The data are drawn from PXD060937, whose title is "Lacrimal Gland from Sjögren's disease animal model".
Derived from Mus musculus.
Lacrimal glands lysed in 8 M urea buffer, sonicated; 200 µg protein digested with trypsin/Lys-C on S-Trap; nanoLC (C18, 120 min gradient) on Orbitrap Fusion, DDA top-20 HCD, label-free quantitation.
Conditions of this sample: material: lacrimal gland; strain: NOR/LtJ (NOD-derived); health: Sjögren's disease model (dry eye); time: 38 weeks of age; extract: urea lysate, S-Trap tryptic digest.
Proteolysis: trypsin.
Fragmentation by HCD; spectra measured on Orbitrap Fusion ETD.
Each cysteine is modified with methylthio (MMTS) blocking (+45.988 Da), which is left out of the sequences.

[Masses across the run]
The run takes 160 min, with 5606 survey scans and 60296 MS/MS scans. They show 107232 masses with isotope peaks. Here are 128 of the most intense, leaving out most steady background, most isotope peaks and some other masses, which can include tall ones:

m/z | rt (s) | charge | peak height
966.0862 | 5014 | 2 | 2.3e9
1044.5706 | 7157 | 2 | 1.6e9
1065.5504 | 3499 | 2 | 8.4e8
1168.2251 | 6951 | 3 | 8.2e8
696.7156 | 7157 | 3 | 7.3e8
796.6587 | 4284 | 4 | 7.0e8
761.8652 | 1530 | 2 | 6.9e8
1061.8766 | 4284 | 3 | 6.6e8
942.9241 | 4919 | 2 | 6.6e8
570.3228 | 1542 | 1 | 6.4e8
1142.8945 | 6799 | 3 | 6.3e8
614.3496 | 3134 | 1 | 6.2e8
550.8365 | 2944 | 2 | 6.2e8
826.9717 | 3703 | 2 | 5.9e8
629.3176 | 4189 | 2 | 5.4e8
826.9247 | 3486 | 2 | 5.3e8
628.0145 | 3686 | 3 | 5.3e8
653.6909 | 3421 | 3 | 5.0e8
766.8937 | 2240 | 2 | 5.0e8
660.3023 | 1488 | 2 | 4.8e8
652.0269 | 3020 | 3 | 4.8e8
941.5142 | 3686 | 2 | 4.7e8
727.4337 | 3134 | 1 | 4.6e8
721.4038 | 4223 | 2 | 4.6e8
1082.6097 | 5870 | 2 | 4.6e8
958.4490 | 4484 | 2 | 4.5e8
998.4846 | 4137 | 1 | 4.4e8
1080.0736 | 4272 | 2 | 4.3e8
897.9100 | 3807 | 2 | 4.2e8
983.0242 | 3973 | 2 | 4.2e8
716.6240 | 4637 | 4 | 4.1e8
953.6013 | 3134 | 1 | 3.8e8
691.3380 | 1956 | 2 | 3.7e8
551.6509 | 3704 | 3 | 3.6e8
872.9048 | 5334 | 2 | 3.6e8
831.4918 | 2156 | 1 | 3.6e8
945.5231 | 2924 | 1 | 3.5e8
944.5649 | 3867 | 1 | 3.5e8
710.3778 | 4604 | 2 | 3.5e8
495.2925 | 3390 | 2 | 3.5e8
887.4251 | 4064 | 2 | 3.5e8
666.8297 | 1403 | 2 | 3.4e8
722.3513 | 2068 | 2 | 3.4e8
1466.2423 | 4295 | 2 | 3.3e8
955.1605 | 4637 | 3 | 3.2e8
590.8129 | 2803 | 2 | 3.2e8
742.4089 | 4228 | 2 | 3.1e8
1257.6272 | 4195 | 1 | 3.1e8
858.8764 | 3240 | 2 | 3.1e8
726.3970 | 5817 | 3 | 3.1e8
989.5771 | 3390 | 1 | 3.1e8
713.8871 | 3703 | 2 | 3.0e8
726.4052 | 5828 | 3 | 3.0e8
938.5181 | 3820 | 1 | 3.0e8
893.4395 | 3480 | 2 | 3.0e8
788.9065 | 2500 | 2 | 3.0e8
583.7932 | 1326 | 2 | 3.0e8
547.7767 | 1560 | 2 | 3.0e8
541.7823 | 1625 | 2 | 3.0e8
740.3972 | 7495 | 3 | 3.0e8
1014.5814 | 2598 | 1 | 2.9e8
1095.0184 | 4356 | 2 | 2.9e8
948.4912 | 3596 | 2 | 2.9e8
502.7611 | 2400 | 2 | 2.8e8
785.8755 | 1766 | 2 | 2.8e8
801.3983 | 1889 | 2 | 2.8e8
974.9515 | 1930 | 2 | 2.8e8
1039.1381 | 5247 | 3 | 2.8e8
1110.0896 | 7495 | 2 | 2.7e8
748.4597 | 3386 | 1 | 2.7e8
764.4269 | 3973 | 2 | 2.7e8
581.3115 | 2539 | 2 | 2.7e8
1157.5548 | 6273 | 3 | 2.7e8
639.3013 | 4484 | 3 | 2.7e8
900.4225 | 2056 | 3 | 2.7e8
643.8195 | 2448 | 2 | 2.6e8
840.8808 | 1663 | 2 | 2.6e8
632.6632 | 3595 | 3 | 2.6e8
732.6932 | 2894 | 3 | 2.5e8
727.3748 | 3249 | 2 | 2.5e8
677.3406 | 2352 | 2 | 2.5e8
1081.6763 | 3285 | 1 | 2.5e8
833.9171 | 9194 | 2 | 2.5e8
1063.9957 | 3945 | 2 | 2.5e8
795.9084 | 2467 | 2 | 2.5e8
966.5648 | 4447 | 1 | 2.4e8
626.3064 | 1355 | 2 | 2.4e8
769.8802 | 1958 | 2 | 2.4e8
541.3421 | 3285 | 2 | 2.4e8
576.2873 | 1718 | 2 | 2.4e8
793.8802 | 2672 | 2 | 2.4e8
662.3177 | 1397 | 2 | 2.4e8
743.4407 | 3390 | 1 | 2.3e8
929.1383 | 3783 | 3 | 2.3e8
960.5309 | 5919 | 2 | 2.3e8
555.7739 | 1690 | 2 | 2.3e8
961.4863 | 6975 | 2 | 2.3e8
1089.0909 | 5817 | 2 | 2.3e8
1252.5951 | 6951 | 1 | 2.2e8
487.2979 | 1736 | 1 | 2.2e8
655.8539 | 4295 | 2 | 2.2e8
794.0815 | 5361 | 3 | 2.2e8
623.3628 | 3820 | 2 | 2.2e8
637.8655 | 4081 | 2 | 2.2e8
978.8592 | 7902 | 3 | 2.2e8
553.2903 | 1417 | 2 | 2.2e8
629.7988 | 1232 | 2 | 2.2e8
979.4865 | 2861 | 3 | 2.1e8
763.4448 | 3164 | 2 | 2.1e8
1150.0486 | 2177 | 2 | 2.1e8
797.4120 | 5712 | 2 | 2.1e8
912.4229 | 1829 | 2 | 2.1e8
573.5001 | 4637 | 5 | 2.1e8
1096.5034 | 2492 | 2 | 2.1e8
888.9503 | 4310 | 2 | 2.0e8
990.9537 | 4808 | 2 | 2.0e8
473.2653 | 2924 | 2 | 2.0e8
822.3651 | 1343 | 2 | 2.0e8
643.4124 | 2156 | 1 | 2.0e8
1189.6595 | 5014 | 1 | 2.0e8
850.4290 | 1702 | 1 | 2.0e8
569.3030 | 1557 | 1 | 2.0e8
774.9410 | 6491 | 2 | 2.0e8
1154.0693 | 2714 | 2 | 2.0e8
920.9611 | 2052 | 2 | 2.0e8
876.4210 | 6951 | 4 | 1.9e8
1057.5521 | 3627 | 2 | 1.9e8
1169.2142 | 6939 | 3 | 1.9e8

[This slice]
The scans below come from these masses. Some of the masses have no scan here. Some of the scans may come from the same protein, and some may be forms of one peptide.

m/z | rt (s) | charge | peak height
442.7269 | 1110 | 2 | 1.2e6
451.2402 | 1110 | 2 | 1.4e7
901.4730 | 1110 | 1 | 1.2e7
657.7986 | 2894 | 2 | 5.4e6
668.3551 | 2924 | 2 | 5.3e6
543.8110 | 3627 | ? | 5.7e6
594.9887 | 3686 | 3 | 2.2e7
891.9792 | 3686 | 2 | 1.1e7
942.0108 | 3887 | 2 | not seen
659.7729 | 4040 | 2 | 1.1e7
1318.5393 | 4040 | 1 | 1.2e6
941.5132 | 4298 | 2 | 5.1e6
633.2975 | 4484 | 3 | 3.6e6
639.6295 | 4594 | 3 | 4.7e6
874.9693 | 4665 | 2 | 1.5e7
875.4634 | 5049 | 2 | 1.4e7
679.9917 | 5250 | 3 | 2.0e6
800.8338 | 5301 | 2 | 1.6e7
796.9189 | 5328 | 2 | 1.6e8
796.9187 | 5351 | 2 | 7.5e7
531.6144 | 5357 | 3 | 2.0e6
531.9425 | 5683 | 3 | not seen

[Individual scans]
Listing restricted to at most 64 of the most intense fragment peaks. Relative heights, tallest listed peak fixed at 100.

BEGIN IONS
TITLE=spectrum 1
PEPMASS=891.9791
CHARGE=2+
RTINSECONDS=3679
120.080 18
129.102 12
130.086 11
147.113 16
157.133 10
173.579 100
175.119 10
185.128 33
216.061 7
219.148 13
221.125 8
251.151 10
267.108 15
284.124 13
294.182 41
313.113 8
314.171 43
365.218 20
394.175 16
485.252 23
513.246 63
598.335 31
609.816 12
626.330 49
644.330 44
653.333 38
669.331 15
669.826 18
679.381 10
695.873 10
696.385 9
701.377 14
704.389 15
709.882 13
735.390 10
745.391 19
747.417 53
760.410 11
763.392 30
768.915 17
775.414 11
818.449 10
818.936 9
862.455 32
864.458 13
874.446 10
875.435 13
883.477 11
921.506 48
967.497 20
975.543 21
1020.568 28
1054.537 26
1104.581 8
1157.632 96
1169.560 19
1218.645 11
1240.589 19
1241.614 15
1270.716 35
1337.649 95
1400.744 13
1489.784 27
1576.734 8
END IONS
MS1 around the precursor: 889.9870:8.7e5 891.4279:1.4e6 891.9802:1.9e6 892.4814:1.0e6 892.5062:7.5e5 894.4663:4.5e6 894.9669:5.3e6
What it could be:
1. FVEHIHVLENSLAFK (99%)
Protein: Major urinary protein 4 (Mup4, P11590)
Explained peaks: imm F at 120.080, y1-H2O at 129.102, y1-NH3 at 130.086, y1 at 147.113, internal LA-CO at 157.133, internal LA at 185.128, a2 at 219.148, internal HI at 251.151, internal EH at 267.108, y2 at 294.182, y3 at 365.218, a4 at 485.252, b4 at 513.246, a5 at 598.335, b10++ at 609.816, b5 at 626.330, b11-H2O++ at 644.330, b11++ at 653.333, y6 at 679.381, y12-NH3++ at 695.873, y12++ at 704.389, b12++ at 709.882, a6 at 735.390, b13++ at 745.391, y13-NH3++ at 760.410, b6 at 763.392, y13++ at 768.915, y14++ at 818.449, b14++ at 818.936, b7 at 862.455, prec-NH3++ at 883.477, y8 at 921.506, b8 at 975.543, y9 at 1020.568, b9 at 1104.581, y10 at 1157.632, b10 at 1218.645, y11 at 1270.716, b12-H2O at 1400.744, b13 at 1489.784

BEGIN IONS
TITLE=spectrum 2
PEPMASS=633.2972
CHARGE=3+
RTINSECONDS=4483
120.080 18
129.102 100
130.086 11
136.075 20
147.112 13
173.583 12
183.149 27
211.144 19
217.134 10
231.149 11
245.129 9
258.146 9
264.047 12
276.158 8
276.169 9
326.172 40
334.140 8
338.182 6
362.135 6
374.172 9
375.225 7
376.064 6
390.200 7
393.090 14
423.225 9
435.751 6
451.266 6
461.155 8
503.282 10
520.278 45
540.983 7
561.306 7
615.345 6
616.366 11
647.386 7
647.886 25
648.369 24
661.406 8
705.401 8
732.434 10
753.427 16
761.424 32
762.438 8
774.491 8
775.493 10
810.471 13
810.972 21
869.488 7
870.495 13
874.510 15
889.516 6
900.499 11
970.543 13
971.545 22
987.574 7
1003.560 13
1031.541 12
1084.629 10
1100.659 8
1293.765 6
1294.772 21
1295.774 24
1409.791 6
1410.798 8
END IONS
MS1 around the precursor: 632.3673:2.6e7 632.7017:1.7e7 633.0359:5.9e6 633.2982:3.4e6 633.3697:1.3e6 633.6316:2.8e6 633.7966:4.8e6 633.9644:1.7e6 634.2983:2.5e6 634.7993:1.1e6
What it could be:
1. T(-h2o)DYDNYIMFHLINEK (50%)
2. TD(-h2o)YDNYIMFHLINEK (25%)
3. TDYD(-h2o)NYIMFHLINEK (15%)
The fragments leave the site open.
Protein: Major urinary protein 4 (Mup4, P11590)
Explained peaks for the first candidate: imm F at 120.080, y1-H2O at 129.102, y1-NH3 at 130.086, imm Y at 136.075, y1 at 147.112, y2-H2O at 258.146, y2 at 276.158, a3 at 334.140, b3 at 362.135, y3 at 390.200, y4 at 503.282, y5 at 616.366, y6 at 753.427, y7 at 900.499, y8 at 1031.541

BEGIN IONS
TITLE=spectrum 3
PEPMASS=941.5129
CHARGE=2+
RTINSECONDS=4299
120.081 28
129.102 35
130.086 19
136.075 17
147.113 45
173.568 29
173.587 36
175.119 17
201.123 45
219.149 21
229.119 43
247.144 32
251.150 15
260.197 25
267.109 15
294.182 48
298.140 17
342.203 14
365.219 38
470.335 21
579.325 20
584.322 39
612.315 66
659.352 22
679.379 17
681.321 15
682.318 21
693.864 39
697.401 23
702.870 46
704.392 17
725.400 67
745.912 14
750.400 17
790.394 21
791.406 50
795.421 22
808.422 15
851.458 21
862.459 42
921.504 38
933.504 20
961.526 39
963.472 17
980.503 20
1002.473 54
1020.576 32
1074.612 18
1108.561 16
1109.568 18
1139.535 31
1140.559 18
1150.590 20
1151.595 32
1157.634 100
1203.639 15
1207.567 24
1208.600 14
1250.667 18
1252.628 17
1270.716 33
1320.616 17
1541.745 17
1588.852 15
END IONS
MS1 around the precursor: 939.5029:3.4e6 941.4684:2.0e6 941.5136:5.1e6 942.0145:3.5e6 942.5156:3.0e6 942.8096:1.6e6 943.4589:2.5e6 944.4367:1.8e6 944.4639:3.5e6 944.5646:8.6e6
Compared with scan 1, this peptide measures about 99.07 Da heavier. Shared peaks include that scan's y2, y3, y6, y8, y9, y10, y11 and y12++. Moved by the same mass: that scan's b4 to 612.315 (b5 here), b5 to 725.400 (b6 here), b6 to 862.459 (b7 here), b7 to 961.526 (b8 here), b8 to 1074.612 (b9 here).
What it could be:
1. VFVEHIHVLENSLAFK (99%)
Protein: Major urinary protein 4 (Mup4, P11590)
Explained peaks: imm F at 120.081, y1-H2O at 129.102, y1-NH3 at 130.086, y1 at 147.113, internal SL at 201.123, a2 at 219.149, internal VE at 229.119, b2 at 247.144, internal HI at 251.150, internal EH at 267.109, y2 at 294.182, internal VLE at 342.203, y3 at 365.219, y10++ at 579.325, a5 at 584.322, b5 at 612.315, b11++ at 659.352, y6 at 679.379, b12-H2O++ at 693.864, a6 at 697.401, b12++ at 702.870, y12++ at 704.392, b6 at 725.400, b13-H2O++ at 750.400, y7 at 808.422, b7 at 862.459, y8 at 921.504, b8 at 961.526, y9 at 1020.576, b9 at 1074.612, y10 at 1157.634, y11 at 1270.716, b14 at 1588.852

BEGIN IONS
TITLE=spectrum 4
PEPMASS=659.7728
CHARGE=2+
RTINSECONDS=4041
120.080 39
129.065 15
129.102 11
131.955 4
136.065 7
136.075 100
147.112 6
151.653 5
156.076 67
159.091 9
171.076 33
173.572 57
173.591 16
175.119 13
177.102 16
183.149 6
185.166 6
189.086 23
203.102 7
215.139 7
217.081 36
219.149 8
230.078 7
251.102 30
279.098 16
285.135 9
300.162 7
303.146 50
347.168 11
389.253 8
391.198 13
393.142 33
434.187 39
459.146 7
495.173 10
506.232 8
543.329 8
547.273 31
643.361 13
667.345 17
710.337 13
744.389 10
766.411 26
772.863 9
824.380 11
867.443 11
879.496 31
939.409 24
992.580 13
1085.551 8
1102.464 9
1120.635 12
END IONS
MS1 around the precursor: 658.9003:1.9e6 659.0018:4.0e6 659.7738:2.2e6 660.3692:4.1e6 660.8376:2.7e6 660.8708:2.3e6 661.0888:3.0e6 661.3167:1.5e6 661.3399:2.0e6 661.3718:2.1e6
What it could be:
1. TDYDNYIMFH (99%)
Protein: Major urinary protein 4 (Mup4, P11590) (or a close relative)
Explained peaks: imm F at 120.080, imm Y at 136.075, y1 at 156.076, a2 at 189.086, b2 at 217.081, internal DN at 230.078, internal DY-CO at 251.102, internal DY at 279.098, y2-H2O at 285.135, y2 at 303.146, internal NYI at 391.198, internal YDN at 393.142, y3 at 434.187, b4 at 495.173, y4 at 547.273, y5 at 710.337, y6 at 824.380, y7 at 939.409, y8 at 1102.464

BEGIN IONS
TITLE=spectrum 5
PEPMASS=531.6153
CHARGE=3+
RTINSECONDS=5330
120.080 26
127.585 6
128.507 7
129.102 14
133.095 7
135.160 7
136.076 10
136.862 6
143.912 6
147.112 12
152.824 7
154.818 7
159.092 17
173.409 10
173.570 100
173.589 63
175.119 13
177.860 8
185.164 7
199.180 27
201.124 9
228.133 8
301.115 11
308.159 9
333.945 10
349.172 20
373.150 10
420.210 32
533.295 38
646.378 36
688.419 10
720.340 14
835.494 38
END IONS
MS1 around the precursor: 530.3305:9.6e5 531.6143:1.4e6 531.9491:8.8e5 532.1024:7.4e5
What it could be:
1. INGEWFSILLASDK (90%)
Protein: Major urinary protein 4 (Mup4, P11590)
Explained peaks: imm F at 120.080, y1-H2O at 129.102, y1 at 147.112, imm W at 159.092, b2 at 228.133, internal NGE at 301.115, y3 at 349.172, internal GEW at 373.150, y4 at 420.210, y5 at 533.295, y6 at 646.378

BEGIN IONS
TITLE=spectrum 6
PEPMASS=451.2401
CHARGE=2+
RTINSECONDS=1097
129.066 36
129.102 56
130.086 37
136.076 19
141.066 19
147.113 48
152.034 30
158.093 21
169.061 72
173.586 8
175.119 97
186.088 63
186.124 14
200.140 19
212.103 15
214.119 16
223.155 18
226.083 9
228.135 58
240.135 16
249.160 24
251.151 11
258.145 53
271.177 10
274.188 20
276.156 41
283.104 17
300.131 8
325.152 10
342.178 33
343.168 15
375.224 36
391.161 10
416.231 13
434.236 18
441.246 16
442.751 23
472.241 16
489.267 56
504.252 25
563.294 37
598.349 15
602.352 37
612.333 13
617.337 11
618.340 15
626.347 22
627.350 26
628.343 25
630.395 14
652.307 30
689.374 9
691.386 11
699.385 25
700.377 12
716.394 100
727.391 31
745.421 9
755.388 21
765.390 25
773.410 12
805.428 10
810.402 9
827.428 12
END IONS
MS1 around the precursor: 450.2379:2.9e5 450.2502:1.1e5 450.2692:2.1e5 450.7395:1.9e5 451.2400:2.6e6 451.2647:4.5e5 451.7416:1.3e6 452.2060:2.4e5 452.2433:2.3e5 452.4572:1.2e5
What it could be:
1. GQNLNVEK (99%)
Protein: Major urinary protein 4 (Mup4, P11590) (or a close relative)
Explained peaks: y1-H2O at 129.102, y1-NH3 at 130.086, y1 at 147.113, a2 at 158.093, b2-NH3 at 169.061, b2 at 186.088, y2-H2O at 258.145, y2 at 276.156, b3-NH3 at 283.104, b3 at 300.131, internal NLN at 342.178, y3 at 375.224, internal NLNV at 441.246, y4-NH3 at 472.241, y4 at 489.267, y5 at 602.352, y6 at 716.394, y7-NH3 at 827.428

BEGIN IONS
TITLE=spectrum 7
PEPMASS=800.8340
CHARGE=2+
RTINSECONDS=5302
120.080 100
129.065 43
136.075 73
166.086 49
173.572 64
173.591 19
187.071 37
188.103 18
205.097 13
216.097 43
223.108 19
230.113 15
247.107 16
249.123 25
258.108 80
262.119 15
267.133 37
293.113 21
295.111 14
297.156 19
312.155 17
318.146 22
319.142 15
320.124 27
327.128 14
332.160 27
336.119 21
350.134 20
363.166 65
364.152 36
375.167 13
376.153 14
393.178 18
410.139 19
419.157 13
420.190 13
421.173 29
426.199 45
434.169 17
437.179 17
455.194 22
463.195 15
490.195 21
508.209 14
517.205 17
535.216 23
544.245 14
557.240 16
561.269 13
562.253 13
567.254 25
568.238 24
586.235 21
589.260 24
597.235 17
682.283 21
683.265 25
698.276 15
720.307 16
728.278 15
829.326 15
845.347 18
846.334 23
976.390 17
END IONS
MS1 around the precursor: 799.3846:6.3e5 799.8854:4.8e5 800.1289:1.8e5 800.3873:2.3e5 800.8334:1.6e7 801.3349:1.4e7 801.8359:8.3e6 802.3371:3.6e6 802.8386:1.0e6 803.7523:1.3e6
What it could be:
1. AGEYSVMYDGFNTF (90%)
Protein: Major urinary protein 4 (Mup4, P11590)
Explained peaks: imm F at 120.080, b2 at 129.065, imm Y at 136.075, y1 at 166.086, internal GE at 187.071, internal NT-CO at 188.103, internal GF at 205.097, internal NT at 216.097, a3 at 230.113, y2-H2O at 249.123, b3 at 258.108, internal FN at 262.119, y2 at 267.133, internal EY at 293.113, internal MY at 295.111, internal SVM at 318.146, internal GFN at 319.142, internal DGF at 320.124, internal YDG at 336.119, internal GEY at 350.134, y3-H2O at 363.166, y3-NH3 at 364.152, a4 at 393.178, internal MYD at 410.139, internal GFNT at 420.190, b4 at 421.173, internal DGFN at 434.169, b5-H2O at 490.195, y5-H2O at 567.254, y5-NH3 at 568.238, b6-H2O at 589.260, y6-H2O at 682.283, y6-NH3 at 683.265, b7-H2O at 720.307, y7-H2O at 845.347, y7-NH3 at 846.334, y8-H2O at 976.390

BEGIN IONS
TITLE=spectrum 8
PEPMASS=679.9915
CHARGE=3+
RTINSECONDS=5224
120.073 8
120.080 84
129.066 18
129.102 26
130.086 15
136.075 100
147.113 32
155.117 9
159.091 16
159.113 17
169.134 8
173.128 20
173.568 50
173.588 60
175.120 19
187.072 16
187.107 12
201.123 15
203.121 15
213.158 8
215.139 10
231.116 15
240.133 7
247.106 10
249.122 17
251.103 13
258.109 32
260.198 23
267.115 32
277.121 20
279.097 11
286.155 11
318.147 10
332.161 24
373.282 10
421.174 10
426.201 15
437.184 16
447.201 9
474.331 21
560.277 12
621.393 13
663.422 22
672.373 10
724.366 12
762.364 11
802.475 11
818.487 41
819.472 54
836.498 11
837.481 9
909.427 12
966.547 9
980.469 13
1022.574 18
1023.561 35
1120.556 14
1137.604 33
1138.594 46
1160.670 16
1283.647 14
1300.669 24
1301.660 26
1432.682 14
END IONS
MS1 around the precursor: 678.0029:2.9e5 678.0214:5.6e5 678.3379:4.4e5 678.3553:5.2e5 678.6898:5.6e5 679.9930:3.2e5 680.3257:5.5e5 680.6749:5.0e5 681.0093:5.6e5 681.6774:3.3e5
Compared with scan 7, the neutral mass is about 437.30 Da heavier. Shared peaks include that scan's b2, b3 and b4.
What it could be:
1. AGEYSVMYDGFNT(-h2o)FTILK (80%)
Protein: Major urinary protein 4 (Mup4, P11590), if the peptide is right
Explained peaks: imm F at 120.080, b2 at 129.066, y1-H2O at 129.102, y1-NH3 at 130.086, imm Y at 136.075, y1 at 147.113, b3 at 258.109, y2 at 260.198, internal T(-h2o)FT at 332.161, y3 at 373.282, b4 at 421.174, y4 at 474.331, y5 at 621.393, y7 at 818.487, y9 at 1022.574, y10-NH3 at 1120.556, y10 at 1137.604, y11-NH3 at 1283.647, y11 at 1300.669

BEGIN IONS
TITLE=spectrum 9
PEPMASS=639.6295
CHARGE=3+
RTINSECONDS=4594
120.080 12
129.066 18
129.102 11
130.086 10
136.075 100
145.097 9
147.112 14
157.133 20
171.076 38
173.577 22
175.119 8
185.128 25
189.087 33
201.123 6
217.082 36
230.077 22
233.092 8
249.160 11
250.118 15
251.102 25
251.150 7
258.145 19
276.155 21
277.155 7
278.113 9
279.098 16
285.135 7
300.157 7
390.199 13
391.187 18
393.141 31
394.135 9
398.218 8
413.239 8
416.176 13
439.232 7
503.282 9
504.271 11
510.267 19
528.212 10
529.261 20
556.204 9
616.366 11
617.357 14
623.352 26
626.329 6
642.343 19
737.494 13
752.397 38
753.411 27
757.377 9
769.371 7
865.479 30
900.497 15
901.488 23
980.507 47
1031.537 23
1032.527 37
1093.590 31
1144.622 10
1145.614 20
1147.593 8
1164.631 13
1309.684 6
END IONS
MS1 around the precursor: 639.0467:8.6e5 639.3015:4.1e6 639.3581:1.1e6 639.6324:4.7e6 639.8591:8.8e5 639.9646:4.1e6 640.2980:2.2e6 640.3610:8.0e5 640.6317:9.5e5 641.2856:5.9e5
What it could be:
1. TDYDN(deam)YIMFHLINEK (95%)
Protein: Major urinary protein 4 (Mup4, P11590)
Explained peaks: imm F at 120.080, y1-H2O at 129.102, y1-NH3 at 130.086, imm Y at 136.075, y1 at 147.112, a2 at 189.087, b2 at 217.082, y2-H2O at 258.145, y2 at 276.155, y3 at 390.199, internal FHL at 398.218, internal MFH at 416.176, y4 at 503.282, internal IMFH at 529.261, y5 at 616.366, y12++ at 769.371, y7 at 900.497, y8 at 1031.537, y9 at 1144.622

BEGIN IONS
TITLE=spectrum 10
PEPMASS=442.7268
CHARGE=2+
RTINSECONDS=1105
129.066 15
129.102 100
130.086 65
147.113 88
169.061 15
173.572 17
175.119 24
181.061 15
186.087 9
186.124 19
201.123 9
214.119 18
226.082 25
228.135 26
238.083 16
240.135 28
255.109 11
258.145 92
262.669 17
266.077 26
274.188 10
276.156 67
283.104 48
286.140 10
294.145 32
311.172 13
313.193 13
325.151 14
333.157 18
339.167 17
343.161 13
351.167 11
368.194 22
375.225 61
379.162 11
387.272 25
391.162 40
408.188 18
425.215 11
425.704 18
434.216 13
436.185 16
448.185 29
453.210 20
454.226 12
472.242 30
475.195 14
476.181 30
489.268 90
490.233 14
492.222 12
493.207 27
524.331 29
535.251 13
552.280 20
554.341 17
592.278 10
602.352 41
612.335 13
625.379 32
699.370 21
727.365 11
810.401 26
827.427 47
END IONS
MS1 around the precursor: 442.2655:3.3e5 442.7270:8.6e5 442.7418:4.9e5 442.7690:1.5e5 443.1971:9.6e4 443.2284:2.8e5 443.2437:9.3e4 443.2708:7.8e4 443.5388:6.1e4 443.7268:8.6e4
Compared with scan 6, the neutral mass is about 17.03 Da lighter. The peaks in common include that scan's b2, y1, y2, y3, y4 and y5. Shifted by that mass: scan 6's b3 to 283.104, y6 to 699.370.
What it could be:
1. GQN(-nh3)LNVEK (75%)
Protein: Major urinary protein 4 (Mup4, P11590) (or a close relative), if the peptide is right
Explained peaks: y1-H2O at 129.102, y1-NH3 at 130.086, y1 at 147.113, b2-NH3 at 169.061, b2 at 186.087, internal NV-CO at 186.124, internal NV at 214.119, internal QN(-nh3) at 226.082, internal LN at 228.135, a3 at 255.109, y2-H2O at 258.145, b3-NH3 at 266.077, y2 at 276.156, b3 at 283.104, internal N(-nh3)LN at 325.151, internal QN(-nh3)L at 339.167, internal NVE at 343.161, y3 at 375.225, b4-NH3 at 379.162, prec-NH3++ at 434.216, internal QN(-nh3)LN at 453.210, y4-NH3 at 472.242, y4 at 489.268, b5-H2O at 492.222, b5-NH3 at 493.207, b6-NH3 at 592.278, y5 at 602.352, y6 at 699.370, y7-NH3 at 810.401, y7 at 827.427

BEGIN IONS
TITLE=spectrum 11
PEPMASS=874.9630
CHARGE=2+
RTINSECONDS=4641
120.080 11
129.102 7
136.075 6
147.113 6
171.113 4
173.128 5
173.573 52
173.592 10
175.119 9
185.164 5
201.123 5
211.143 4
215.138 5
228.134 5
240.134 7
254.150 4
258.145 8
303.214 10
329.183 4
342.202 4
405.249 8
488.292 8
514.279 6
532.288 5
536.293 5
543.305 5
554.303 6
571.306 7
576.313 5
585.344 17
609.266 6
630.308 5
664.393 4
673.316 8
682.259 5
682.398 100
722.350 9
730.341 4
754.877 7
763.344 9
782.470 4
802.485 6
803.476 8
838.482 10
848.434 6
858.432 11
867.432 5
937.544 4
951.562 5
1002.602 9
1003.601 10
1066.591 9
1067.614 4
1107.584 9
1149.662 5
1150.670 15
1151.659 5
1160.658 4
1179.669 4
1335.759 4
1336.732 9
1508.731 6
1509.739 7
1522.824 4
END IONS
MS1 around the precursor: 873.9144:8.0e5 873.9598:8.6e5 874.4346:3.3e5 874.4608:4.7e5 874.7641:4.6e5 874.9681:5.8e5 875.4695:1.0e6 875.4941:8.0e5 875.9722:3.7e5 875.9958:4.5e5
What it could be:
1. INGEWFSILLASDKR (90%)
Protein: Major urinary protein 4 (Mup4, P11590)
Explained peaks: imm F at 120.080, y1 at 175.119, b2 at 228.134, y2 at 303.214, y5 at 576.313, y7 at 802.485, y9 at 1002.602, y9 iso1 at 1003.601, y10 at 1149.662, y11 at 1335.759

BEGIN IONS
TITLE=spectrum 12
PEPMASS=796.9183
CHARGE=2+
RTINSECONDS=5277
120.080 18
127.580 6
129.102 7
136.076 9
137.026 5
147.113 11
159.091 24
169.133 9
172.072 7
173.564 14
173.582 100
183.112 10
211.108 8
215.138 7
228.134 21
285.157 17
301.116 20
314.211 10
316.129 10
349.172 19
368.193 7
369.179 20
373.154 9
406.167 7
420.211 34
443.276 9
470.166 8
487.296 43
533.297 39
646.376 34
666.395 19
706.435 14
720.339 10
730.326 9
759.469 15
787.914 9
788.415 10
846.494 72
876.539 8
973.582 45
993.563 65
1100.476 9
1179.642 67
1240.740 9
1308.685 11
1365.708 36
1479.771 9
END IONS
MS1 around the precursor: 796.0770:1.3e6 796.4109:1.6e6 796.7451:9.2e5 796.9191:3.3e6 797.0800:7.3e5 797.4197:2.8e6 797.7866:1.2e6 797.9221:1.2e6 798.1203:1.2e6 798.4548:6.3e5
The same neutral mass as scan 5, at another charge. Recurring here: that scan's b2, y1, y3, y4, y5 and y6.
What it could be:
1. INGEWFSILLASDK (99%)
Protein: Major urinary protein 4 (Mup4, P11590)
Explained peaks: imm F at 120.080, y1-H2O at 129.102, y1 at 147.113, imm W at 159.091, internal NG at 172.072, b2-NH3 at 211.108, b2 at 228.134, b3 at 285.157, internal NGE at 301.116, internal SIL at 314.211, internal EW at 316.129, y3 at 349.172, internal GEW at 373.154, y4 at 420.211, y5 at 533.297, y6 at 646.376, b6-NH3 at 730.326, y7 at 759.469, prec-H2O++ at 787.914, prec-NH3++ at 788.415, y8 at 846.494, y9 at 993.563, y10 at 1179.642, y11 at 1308.685, y12 at 1365.708

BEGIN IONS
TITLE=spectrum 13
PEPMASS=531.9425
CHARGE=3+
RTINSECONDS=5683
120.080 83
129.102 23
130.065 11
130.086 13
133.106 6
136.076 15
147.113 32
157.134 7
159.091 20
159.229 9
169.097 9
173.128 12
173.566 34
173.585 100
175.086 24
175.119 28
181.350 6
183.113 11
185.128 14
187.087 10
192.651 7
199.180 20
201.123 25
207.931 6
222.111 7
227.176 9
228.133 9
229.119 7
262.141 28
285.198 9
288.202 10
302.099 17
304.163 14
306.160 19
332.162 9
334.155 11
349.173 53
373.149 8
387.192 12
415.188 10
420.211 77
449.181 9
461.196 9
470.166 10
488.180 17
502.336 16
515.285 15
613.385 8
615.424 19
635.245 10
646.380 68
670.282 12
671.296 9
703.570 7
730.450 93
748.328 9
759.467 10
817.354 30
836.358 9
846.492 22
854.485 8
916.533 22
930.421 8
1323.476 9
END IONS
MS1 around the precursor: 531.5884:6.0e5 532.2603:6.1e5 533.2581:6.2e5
Against scan 5, the neutral mass is about 0.98 Da heavier. Recurring here: that scan's y1, y3, y4 and y6. Shifted by that mass: scan 5's b2 to 229.119.
What it could be:
1. IN(deam)GEWFSILLASDK (98%)
Protein: Major urinary protein 4 (Mup4, P11590)
Explained peaks: imm F at 120.080, y1-H2O at 129.102, y1-NH3 at 130.086, y1 at 147.113, internal LA-CO at 157.134, imm W at 159.091, y3++ at 175.086, internal LA at 185.128, internal IL-CO at 199.180, a2 at 201.123, internal IL at 227.176, b2 at 229.119, y2 at 262.141, internal N(deam)GE at 302.099, internal WF-CO at 306.160, internal WF at 334.155, y3 at 349.173, internal GEW at 373.149, b4 at 415.188, y4 at 420.211, internal N(deam)GEW at 488.180, y5-H2O at 515.285, y6 at 646.380, b6 at 748.328, y7 at 759.467, b7-H2O at 817.354, y8 at 846.492, b8-H2O at 930.421

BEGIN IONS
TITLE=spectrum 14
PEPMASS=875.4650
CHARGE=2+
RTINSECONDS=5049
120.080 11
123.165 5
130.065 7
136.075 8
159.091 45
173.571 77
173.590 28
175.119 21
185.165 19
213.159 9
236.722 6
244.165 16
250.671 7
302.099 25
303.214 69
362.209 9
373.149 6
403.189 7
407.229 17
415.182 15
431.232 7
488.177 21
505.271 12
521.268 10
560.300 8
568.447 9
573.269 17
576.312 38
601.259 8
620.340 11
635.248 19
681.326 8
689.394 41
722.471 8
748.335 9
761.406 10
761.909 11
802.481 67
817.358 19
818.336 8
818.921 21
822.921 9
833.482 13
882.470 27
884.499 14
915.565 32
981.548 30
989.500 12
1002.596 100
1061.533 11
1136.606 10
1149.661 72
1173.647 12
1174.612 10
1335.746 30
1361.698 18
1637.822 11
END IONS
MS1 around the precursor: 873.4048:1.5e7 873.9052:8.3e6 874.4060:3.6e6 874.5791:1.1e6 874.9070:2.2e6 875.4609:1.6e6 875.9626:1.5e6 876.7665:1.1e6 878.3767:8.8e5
Compared with scan 11, this peptide measures about 1.00 Da heavier. The peaks in common include that scan's y1, y2, y5, y7, y9, y10 and y11.
What it could be:
1. IN(deam)GEWFSILLASDKR (98%)
Protein: Major urinary protein 4 (Mup4, P11590)
Explained peaks: imm F at 120.080, imm W at 159.091, y1 at 175.119, internal N(deam)GE at 302.099, y2 at 303.214, internal GEW at 373.149, b4 at 415.182, internal N(deam)GEW at 488.177, y4 at 505.271, a5 at 573.269, y5 at 576.312, b5 at 601.259, y6 at 689.394, b6 at 748.335, y13++ at 761.406, y13++ iso1 at 761.909, y7 at 802.481, b7-H2O at 817.358, b7-NH3 at 818.336, y14++ at 818.921, y8 at 915.565, y9 at 1002.596, b9 at 1061.533, y10 at 1149.661, b10 at 1174.612, y11 at 1335.746

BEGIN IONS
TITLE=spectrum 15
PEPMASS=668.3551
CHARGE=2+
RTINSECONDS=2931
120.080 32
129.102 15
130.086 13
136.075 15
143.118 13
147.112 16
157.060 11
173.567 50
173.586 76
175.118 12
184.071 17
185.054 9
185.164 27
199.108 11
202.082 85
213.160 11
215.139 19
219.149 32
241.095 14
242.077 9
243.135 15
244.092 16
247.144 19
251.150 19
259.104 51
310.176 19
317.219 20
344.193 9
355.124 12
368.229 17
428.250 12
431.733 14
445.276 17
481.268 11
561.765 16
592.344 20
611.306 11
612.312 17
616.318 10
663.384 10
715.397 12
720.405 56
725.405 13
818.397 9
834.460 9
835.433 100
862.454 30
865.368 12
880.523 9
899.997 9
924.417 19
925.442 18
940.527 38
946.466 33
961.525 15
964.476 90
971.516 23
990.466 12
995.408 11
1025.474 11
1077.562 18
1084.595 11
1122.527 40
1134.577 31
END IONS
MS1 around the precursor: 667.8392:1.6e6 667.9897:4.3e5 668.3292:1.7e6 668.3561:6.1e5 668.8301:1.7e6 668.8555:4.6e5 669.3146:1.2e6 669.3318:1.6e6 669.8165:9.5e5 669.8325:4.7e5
Relative to scan 3, the neutral mass is about 546.32 Da lighter. Shared peaks include scan 3's b2, b5, b6, b7 and b8. Shifted by that mass: that scan's y10 to 611.306 (y5 here).
What it could be:
1. VFVEHIHVLEN (55%)
Protein: Major urinary protein 4 (Mup4, P11590), if the peptide is right
Explained peaks: imm F at 120.080, a2 at 219.149, y2-H2O at 244.092, b2 at 247.144, b7++ at 431.733, b8++ at 481.268, y5 at 611.306, b5 at 612.312, b6 at 725.405, a7 at 834.460, b7 at 862.454, b8 at 961.525

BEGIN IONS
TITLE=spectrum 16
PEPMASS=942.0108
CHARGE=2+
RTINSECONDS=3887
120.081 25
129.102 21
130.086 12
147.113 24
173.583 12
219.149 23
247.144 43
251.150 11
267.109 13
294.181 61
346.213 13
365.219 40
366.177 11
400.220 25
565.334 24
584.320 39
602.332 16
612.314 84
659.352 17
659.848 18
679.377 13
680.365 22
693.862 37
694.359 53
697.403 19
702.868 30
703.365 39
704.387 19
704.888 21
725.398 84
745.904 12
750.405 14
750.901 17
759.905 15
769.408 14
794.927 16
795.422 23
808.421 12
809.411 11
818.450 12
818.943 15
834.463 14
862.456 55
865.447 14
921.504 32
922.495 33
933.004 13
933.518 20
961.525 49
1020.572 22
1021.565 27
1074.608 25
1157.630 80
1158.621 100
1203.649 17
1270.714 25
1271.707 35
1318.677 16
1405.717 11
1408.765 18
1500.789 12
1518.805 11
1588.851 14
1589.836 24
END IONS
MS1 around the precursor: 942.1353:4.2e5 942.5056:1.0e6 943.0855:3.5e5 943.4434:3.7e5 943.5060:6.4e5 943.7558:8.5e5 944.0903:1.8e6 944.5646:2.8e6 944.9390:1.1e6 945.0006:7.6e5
Compared with scan 3, this peptide measures about 1.00 Da heavier. Shared peaks include that scan's b5, b6, b7, b8, b9, y1, y2 and y3. Moved by the same mass, divided by the ion's charge: scan 3's b11++ to 659.848, b12++ to 703.365, b14 to 1589.836, y6 to 680.365, y7 to 809.411.
What it could be:
1. VFVEHIHVLEN(deam)SLAFK (90%)
Protein: Major urinary protein 4 (Mup4, P11590)
Explained peaks: imm F at 120.081, y1-H2O at 129.102, y1-NH3 at 130.086, y1 at 147.113, a2 at 219.149, b2 at 247.144, internal HI at 251.150, internal EH at 267.109, y2 at 294.181, b3 at 346.213, y3 at 365.219, internal VEH at 366.177, y5 at 565.334, a5 at 584.320, b10++ at 602.332, b5 at 612.314, b11++ at 659.848, y6 at 680.365, b12-H2O++ at 694.359, a6 at 697.403, b12++ at 703.365, y12++ at 704.888, b6 at 725.398, b13-H2O++ at 750.901, b13++ at 759.905, y13++ at 769.408, b14++ at 795.422, y7 at 809.411, y14++ at 818.943, a7 at 834.463, b7 at 862.456, y8 at 922.495, prec-H2O++ at 933.004, b8 at 961.525, y9 at 1021.565, b9 at 1074.608, y10 at 1158.621, b10 at 1203.649, y11 at 1271.707, b11 at 1318.677, b12 at 1405.717, y12 at 1408.765, b13-H2O at 1500.789, b13 at 1518.805, b14 at 1589.836

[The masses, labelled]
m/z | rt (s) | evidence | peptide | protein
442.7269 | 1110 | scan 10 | GQN(-nh3)LNVEK (uncertain) | Mup4 (or a close relative), if the peptide is right
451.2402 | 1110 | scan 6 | GQNLNVEK | Mup4 (or a close relative)
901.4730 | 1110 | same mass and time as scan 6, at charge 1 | GQNLNVEK | Mup4 (or a close relative)
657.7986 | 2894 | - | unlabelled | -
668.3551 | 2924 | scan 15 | VFVEHIHVLEN (uncertain) | Mup4, if the peptide is right
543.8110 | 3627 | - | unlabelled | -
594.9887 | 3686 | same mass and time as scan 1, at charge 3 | FVEHIHVLENSLAFK | Mup4
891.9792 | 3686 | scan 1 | FVEHIHVLENSLAFK | Mup4
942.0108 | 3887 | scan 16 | VFVEHIHVLEN(deam)SLAFK | Mup4
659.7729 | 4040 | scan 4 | TDYDNYIMFH | Mup4 (or a close relative)
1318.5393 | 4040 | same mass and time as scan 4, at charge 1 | TDYDNYIMFH | Mup4 (or a close relative)
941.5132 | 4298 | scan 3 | VFVEHIHVLENSLAFK | Mup4
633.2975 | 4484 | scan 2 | T(-h2o)DYDNYIMFHLINEK (site uncertain) | Mup4
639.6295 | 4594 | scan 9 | TDYDN(deam)YIMFHLINEK | Mup4
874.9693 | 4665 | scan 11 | INGEWFSILLASDKR | Mup4
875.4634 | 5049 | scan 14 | IN(deam)GEWFSILLASDKR | Mup4
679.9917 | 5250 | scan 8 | AGEYSVMYDGFNT(-h2o)FTILK (uncertain) | Mup4, if the peptide is right
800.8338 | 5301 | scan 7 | AGEYSVMYDGFNTF | Mup4
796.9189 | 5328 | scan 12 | INGEWFSILLASDK | Mup4
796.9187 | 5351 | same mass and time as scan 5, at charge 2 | INGEWFSILLASDK | Mup4
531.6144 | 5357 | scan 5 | INGEWFSILLASDK | Mup4
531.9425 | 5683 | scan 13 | IN(deam)GEWFSILLASDK | Mup4

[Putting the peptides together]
- Scans 1, 2, 3, 4, 5, 6, 7, 9, 11, 12, 13, 14 and 16: 8 peptides of Major urinary protein 4 (Mup4, P11590). These scans cover residues 23-45, 56-71, 93-106 and 111-125 of its 178 residues. 2 of the peptides could also come from a close relative. Scans 8, 10 and 15 may belong here too.